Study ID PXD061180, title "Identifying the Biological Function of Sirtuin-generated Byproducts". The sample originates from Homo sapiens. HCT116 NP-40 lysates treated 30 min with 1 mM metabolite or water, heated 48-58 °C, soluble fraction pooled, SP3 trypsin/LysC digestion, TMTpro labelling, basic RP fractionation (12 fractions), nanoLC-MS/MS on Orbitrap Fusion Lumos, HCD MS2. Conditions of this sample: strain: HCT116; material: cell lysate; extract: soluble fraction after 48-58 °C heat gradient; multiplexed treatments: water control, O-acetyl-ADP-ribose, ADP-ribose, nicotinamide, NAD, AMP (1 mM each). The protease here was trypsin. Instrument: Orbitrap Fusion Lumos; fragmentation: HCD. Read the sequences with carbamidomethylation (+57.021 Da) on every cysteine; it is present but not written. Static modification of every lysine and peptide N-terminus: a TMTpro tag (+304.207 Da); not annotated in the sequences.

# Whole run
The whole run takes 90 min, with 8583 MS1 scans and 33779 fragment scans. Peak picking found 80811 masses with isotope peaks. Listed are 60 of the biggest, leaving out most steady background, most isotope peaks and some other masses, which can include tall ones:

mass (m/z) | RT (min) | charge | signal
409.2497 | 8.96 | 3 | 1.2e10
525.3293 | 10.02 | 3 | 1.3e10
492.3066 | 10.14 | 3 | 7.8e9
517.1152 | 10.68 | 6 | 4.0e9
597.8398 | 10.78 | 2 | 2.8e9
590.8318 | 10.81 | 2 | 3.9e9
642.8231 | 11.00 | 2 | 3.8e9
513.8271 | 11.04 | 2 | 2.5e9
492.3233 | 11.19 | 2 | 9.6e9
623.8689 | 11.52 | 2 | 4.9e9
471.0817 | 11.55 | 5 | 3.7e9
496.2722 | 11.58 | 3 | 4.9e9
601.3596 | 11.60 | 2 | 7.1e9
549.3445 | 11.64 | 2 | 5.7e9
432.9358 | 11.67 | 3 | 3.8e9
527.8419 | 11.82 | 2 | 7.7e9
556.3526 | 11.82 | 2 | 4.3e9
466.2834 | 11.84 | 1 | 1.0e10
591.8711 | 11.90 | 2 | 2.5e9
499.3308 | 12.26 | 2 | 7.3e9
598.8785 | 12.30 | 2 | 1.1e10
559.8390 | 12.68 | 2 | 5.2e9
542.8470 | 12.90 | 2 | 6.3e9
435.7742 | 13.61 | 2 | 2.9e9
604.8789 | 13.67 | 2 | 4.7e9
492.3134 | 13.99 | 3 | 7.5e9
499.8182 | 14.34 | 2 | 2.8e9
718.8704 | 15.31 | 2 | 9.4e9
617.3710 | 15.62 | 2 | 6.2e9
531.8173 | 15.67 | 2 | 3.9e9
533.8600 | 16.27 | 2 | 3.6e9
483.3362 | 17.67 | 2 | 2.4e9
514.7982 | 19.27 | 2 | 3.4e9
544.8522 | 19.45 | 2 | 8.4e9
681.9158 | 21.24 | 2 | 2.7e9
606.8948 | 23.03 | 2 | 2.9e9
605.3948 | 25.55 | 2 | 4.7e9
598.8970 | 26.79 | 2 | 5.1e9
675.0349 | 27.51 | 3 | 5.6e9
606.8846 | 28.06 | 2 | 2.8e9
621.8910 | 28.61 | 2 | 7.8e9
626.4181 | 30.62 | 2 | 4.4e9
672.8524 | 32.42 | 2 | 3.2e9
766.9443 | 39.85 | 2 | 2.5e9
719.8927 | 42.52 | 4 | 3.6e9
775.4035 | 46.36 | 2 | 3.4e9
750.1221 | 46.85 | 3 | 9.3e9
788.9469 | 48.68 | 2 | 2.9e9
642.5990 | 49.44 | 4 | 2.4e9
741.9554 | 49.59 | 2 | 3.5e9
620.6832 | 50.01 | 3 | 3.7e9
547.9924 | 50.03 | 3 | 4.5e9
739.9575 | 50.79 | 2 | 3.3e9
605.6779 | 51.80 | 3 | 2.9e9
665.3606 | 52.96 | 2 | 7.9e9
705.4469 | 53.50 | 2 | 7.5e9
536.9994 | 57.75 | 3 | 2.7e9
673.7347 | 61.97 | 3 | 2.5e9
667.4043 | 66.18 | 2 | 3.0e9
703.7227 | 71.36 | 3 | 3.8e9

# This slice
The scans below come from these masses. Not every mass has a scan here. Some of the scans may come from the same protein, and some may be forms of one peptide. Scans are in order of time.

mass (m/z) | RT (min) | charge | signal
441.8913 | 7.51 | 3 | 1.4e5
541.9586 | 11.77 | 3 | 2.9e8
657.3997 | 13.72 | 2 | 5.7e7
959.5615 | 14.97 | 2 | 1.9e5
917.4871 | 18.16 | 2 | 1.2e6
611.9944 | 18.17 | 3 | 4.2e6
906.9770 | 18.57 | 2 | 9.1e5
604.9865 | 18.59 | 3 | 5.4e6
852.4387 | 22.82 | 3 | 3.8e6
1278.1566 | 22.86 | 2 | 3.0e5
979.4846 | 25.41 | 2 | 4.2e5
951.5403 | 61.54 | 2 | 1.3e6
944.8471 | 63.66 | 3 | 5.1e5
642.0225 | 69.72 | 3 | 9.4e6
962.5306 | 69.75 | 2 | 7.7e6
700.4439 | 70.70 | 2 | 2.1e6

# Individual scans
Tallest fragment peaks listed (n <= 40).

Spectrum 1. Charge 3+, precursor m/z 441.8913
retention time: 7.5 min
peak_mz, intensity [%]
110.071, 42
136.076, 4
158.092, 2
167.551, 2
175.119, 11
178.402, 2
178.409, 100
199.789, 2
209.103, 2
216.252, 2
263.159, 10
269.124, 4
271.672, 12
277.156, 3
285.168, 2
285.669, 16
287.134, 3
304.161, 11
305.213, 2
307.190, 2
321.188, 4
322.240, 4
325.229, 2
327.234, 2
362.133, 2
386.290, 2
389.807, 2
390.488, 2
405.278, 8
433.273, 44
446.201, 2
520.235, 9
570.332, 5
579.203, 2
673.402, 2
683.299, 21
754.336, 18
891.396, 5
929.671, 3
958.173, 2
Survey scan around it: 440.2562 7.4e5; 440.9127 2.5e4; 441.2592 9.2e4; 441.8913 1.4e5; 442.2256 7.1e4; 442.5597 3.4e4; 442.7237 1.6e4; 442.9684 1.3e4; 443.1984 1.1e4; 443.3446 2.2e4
Annotation: immonium H (110.071); immonium Y (136.076); y1-NH3 (158.092); y1 (175.119); int HA (209.103); b2-NH3²⁺ (277.156); b2²⁺ (285.669); y2-NH3 (287.134); y2 (304.161); intact tag (305.213); b3²⁺ (321.188); a1 (405.278); b1 (433.273); y7²⁺ (446.201); y4 (520.235); b2 (570.332); y5 (683.299); y6 (754.336); y7 (891.396)
Likeliest peptide: QHAYSEER
Reliability: 0.99

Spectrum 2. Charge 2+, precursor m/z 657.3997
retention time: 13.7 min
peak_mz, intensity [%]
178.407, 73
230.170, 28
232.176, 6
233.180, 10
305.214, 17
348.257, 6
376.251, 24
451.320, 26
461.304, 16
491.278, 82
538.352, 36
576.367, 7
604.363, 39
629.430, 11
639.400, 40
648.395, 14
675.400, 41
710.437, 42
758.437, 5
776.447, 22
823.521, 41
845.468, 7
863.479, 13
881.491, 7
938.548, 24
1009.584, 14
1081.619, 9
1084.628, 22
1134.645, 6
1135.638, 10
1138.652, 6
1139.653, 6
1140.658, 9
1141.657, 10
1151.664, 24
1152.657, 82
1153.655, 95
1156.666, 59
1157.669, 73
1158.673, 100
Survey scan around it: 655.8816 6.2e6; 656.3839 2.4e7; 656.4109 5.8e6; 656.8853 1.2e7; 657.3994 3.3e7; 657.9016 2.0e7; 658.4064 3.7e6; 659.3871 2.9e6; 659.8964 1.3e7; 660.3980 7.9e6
Annotation: intact tag (305.214); a1 (348.257); b1 (376.251); y1 (451.320); b2 (491.278); y2 (538.352); a3 (576.367); b3 (604.363); y3 (639.400); precursor-H2O²⁺ (648.395); b4 (675.400); y4 (710.437); b5-H2O (758.437); b5 (776.447); y5 (823.521); b6-H2O (845.468); b6 (863.479); y6 (938.548)
Likeliest peptide: ADIATSK
Reliability: 0.99

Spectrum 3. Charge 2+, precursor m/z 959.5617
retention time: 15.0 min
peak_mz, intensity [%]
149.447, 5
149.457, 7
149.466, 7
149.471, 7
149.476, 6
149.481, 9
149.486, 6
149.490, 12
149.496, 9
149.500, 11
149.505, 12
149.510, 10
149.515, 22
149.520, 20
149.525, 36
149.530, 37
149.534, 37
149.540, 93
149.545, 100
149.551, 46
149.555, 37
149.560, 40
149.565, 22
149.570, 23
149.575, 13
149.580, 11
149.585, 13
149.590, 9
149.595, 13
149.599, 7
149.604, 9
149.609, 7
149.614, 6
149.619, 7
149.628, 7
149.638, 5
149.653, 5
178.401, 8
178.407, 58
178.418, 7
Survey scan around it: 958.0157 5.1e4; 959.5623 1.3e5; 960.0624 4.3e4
Annotation: none made
Likeliest peptide: AVHAHVNLGYTK
Reliability: 0.60
Runners-up: something unlisted (0.40)

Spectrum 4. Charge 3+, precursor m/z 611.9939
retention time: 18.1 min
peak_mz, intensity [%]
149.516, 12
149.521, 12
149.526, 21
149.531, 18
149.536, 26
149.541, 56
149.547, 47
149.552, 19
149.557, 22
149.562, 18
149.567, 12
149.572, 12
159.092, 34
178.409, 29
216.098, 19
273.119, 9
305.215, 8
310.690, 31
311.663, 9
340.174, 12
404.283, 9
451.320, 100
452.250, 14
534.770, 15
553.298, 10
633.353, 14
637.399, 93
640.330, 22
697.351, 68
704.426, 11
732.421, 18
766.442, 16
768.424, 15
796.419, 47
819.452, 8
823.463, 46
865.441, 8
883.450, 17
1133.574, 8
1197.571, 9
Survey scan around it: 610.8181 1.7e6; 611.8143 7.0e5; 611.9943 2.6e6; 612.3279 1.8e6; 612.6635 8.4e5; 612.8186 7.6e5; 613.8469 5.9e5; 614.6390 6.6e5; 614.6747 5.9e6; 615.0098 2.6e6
Annotation: immonium W (159.092); int SQ (216.098); int SQG (273.119); intact tag (305.215); y2-NH3²⁺ (310.690); y1 (451.320); b1 (452.250); b2 (553.298); b4-CH4SO (633.353); y2 (637.399); b3 (640.330); b4 (697.351); b5-CH4SO (732.421); y3 (766.442); a5 (768.424); b5 (796.419); b6-CH4SO (819.452); y4 (823.463); b6-H2O (865.441); b6 (883.450); b9-CH4SO (1133.574); b9 (1197.571)
Likeliest peptide: M[Oxidation]TSGVSQGEWK
Reliability: 0.99

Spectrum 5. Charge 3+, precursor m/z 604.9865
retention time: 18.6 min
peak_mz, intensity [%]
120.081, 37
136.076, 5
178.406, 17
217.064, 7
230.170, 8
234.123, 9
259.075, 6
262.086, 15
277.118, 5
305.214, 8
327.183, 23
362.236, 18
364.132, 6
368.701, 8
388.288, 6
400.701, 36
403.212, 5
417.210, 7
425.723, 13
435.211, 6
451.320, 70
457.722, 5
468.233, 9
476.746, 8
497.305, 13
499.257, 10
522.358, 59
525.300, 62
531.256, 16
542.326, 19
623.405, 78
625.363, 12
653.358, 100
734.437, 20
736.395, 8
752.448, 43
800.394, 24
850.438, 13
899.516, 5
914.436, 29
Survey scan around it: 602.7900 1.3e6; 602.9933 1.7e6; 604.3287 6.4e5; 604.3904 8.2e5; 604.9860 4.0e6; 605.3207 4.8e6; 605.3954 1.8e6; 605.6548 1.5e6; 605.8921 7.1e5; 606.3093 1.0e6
Annotation: immonium F (120.081); immonium Y (136.076); int M[Oxidation]N (262.086); int FE (277.118); intact tag (305.214); b1 (362.236); y1 (451.320); a2 (497.305); y2 (522.358); b2 (525.300); y3 (623.405); a3 (625.363); b3 (653.358); y4-H2O (734.437); b4-CH4SO (736.395); y4 (752.448); b4 (800.394); b5-CH4SO (850.438); y5 (899.516); b5 (914.436)
Likeliest peptide: GYQM[Oxidation]NFETAK
Reliability: 0.99

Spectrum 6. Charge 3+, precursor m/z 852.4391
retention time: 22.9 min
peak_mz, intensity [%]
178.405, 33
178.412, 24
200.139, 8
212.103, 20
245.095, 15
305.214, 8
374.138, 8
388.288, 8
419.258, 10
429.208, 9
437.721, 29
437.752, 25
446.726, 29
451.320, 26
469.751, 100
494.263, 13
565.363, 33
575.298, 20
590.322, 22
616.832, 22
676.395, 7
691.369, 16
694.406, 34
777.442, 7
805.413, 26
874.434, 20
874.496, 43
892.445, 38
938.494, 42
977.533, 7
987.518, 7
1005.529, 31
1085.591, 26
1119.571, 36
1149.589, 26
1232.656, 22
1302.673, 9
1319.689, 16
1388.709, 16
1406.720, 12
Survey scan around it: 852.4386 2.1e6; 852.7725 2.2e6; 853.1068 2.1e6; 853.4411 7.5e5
Annotation: int PN (212.103); int PM[Oxidation] (245.095); intact tag (305.214); int PM[Oxidation]E (374.138); b1 (419.258); int NSLN (429.208); y5-CH4SO²⁺ (437.752); y1 (451.320); y5²⁺ (469.751); y2 (565.363); y7²⁺ (575.298); b3 (590.322); y3-H2O (676.395); b4 (691.369); y3 (694.406); y4-CH4SO (777.442); b5 (805.413); b6-H2O (874.434); y5-CH4SO (874.496); b6 (892.445); y5 (938.494); a7 (977.533); b7-H2O (987.518); b7 (1005.529); y7-CH4SO (1085.591); b8 (1119.571); y7 (1149.589); b9 (1232.656); b10-NH3 (1302.673); b10 (1319.689); b11-H2O (1388.709); b11 (1406.720)
Likeliest peptide: NGNTNSLNLSSPNPM[Oxidation]ENK
Reliability: 0.99

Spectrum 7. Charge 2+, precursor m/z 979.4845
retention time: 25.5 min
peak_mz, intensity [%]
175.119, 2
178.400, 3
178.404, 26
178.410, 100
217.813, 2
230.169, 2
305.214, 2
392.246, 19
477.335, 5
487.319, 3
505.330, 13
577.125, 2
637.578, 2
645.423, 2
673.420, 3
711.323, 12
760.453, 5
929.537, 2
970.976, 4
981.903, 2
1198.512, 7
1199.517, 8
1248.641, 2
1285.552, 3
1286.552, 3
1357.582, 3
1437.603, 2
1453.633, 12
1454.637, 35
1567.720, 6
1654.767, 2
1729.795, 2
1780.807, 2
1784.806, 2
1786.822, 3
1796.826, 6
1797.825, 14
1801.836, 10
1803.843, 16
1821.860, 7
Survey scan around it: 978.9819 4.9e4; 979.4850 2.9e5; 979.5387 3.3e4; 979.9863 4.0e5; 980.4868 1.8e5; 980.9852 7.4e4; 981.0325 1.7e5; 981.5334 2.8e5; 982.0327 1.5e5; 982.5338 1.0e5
Annotation: y1 (175.119); intact tag (305.214); b1 (392.246); a2 (477.335); b2-H2O (487.319); b2 (505.330); a4 (645.423); b4 (673.420); y5 (711.323); b5 (760.453); precursor-NH3²⁺ (970.976); y10 (1198.512); y10 iso1 (1199.517); y11 (1285.552); y11 iso1 (1286.552); y13 (1453.633)
Likeliest peptide: SLPASPSTSDFCQTR
Reliability: 0.90

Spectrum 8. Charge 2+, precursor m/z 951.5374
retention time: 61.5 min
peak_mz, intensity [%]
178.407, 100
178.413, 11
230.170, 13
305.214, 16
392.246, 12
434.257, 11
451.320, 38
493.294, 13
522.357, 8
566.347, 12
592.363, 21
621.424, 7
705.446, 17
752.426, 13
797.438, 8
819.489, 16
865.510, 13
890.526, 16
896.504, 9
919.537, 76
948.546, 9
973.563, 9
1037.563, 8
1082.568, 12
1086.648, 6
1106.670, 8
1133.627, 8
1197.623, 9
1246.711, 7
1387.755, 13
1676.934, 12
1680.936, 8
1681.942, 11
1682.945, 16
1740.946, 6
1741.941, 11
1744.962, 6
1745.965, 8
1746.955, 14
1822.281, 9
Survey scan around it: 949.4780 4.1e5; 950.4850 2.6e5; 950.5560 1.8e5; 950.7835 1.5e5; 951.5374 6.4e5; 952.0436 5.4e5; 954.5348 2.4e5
Annotation: intact tag (305.214); b1 (392.246); y1 (451.320); b2 (493.294); y2 (566.347); b3 (592.363); b4 (705.446); y3 (752.426); b5 (819.489); y4 (865.510); b6 (890.526); precursor-CH4SO²⁺ (919.537); y5-CH4SO (948.546); b7-CH4SO (973.563); b7 (1037.563); b8-CH4SO (1086.648); b8-NH3 (1133.627); y7 (1197.623); y8-CH4SO (1246.711); b10-CH4SO (1387.755)
Likeliest peptide: STVINAM[Oxidation]LWDK
Reliability: 0.99

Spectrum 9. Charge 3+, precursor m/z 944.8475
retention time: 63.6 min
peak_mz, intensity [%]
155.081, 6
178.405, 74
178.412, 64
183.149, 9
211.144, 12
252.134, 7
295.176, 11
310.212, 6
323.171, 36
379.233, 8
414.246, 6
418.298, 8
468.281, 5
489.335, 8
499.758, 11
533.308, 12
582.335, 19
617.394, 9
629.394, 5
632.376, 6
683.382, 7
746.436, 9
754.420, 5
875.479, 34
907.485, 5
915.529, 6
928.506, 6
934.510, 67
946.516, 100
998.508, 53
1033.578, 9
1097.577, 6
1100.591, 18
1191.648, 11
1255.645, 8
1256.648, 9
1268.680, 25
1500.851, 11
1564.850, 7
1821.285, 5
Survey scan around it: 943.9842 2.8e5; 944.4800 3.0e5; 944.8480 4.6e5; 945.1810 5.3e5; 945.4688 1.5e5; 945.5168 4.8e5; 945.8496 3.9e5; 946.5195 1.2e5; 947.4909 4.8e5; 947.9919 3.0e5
Annotation: int PG (155.081); int PL-CO (183.149); int PL (211.144); int PGP (252.134); int PLV (310.212); int APGP (323.171); int PAPL (379.233); y4 (414.246); b1 (418.298); int PLVSA (468.281); b2 (489.335); y10²⁺ (499.758); int PGPAPL (533.308); y6 (582.335); b3 (617.394); y7 (683.382); b4 (746.436); y8 (754.420); b5 (875.479); b6-H2O (928.506); y10-CH4SO (934.510); b6 (946.516); y10 (998.508); y11-CH4SO (1033.578); y11 (1097.577); b8 (1100.591); y13-CH4SO (1191.648); y13 (1255.645); y13 iso1 (1256.648); b10 (1268.680); y16-CH4SO (1500.851); y16 (1564.850)
Likeliest peptide: LAQEEAPGPAPLVSAVPM[Oxidation]ATPAPAAR
Reliability: 0.99

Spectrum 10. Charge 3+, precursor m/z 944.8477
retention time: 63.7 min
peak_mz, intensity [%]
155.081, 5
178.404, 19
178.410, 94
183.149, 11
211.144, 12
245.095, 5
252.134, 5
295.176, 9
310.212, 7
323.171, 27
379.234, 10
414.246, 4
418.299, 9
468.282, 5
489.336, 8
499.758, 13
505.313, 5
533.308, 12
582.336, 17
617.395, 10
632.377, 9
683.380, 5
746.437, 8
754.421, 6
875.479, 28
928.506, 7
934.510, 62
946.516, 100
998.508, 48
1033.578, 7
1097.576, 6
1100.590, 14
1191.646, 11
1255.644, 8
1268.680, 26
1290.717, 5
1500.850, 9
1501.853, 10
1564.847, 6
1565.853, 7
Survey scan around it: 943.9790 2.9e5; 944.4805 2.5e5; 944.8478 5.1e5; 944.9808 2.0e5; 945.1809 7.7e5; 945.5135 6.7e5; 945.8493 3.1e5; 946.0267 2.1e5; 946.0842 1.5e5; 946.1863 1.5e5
The same precursor as scan 9 and at about the same time. Shared peaks include that scan's y6, y7, y8, y10, y10²⁺, y11, y13 and y16.
Annotation: int PG (155.081); int PL-CO (183.149); int PL (211.144); int PM[Oxidation] (245.095); int PGP (252.134); int PLV (310.212); int APGP (323.171); int PAPL (379.234); y4 (414.246); b1 (418.299); int PLVSA (468.282); b2 (489.336); y10²⁺ (499.758); int PGPAPL (533.308); y6 (582.336); b3 (617.395); y7 (683.380); b4 (746.437); y8 (754.421); b5 (875.479); b6-H2O (928.506); y10-CH4SO (934.510); b6 (946.516); y10 (998.508); y11-CH4SO (1033.578); y11 (1097.576); b8 (1100.590); y13-CH4SO (1191.646); y13 (1255.644); b10 (1268.680); y14-CH4SO (1290.717); y16-CH4SO (1500.850); y16-CH4SO iso1 (1501.853); y16 (1564.847); y16 iso1 (1565.853)
Likeliest peptide: LAQEEAPGPAPLVSAVPM[Oxidation]ATPAPAAR
Reliability: 0.99

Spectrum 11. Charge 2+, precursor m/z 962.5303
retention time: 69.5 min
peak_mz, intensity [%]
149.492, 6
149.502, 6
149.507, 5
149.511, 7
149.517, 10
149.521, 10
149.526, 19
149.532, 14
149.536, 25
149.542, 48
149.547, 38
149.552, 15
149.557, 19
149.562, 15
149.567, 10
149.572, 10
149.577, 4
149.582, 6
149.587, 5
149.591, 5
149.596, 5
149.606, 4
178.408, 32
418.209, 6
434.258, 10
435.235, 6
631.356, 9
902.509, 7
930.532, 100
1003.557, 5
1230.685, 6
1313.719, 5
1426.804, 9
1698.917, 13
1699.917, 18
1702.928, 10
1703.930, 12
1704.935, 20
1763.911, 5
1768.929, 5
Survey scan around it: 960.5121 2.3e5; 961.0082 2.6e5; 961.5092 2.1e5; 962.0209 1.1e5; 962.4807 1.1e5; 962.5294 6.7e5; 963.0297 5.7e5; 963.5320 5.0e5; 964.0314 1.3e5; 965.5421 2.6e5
Annotation: y3-NH3 (418.209); b1 (434.258); y3 (435.235); y5 (631.356); y8 (902.509); precursor-CH4SO²⁺ (930.532); y9 (1003.557); y11 (1230.685); y12-CH4SO (1313.719); y13-CH4SO (1426.804)
Likeliest peptide: ELM[Oxidation]NLTGTIPVPYR
Reliability: 0.90

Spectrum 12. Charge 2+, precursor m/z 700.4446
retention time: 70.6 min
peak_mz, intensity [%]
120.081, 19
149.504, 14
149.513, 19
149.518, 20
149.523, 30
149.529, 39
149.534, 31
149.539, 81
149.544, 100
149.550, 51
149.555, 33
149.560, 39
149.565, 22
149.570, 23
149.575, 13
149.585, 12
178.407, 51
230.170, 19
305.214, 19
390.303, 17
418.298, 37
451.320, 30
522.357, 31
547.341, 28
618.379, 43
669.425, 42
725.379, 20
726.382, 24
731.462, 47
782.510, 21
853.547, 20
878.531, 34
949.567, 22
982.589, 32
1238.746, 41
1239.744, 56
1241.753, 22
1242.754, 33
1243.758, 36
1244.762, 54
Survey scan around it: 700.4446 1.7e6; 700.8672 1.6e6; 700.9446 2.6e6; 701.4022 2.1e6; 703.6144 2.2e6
Annotation: immonium F (120.081); intact tag (305.214); a1 (390.303); b1 (418.298); y1 (451.320); y2 (522.357); b2 (547.341); b3 (618.379); y3 (669.425); b4 (731.462); y4 (782.510); y5 (853.547); b5 (878.531); b6 (949.567); y6 (982.589)
Likeliest peptide: IEAIFAK
Reliability: 0.85
Runners-up: LEALFAK (0.10)
Mass alone cannot separate the I and L versions.

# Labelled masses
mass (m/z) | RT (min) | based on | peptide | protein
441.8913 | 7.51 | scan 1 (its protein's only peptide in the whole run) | QHAYSEER | RIOK3 (rests on one peptide)
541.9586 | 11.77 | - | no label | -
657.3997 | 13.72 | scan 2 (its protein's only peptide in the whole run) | ADIATSK | WAPL (rests on one peptide)
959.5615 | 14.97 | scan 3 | AVHAHVNLGYTK (uncertain) | NIPSNAP3A, if the peptide is right
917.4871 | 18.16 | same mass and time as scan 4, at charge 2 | M[Oxidation]TSGVSQGEWK | TNRC6B
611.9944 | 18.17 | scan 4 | M[Oxidation]TSGVSQGEWK | TNRC6B
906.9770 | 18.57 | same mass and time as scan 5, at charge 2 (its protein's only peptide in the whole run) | GYQM[Oxidation]NFETAK | VDAC1 (rests on one peptide)
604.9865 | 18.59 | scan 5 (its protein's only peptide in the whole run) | GYQM[Oxidation]NFETAK | VDAC1 (rests on one peptide)
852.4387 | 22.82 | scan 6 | NGNTNSLNLSSPNPM[Oxidation]ENK | TNRC6B
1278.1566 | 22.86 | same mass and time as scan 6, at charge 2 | NGNTNSLNLSSPNPM[Oxidation]ENK | TNRC6B
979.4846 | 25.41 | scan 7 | SLPASPSTSDFCQTR | SSX2IP
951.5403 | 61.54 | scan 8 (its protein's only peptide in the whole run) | STVINAM[Oxidation]LWDK | MFN2 (rests on one peptide)
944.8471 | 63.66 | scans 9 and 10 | LAQEEAPGPAPLVSAVPM[Oxidation]ATPAPAAR | CAMSAP3
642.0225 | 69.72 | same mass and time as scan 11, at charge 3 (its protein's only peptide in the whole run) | ELM[Oxidation]NLTGTIPVPYR | TSG101 (rests on one peptide)
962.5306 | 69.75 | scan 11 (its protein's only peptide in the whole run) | ELM[Oxidation]NLTGTIPVPYR | TSG101 (rests on one peptide)
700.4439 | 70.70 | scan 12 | IEAIFAK | CAMSAP3 (or a close relative)

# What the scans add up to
- Scans 4 and 6: 2 peptides of Trinucleotide repeat-containing gene 6B protein (TNRC6B, Q9UPQ9). These scans cover residues 375-392 and 502-512 of its 1833 residues.
- Scans 9, 10 and 12: 2 peptides of Calmodulin-regulated spectrin-associated protein 3 (CAMSAP3, Q9P1Y5). These scans cover residues 621-627 and 938-963 of its 1249 residues. 1 of the peptides could also come from a close relative.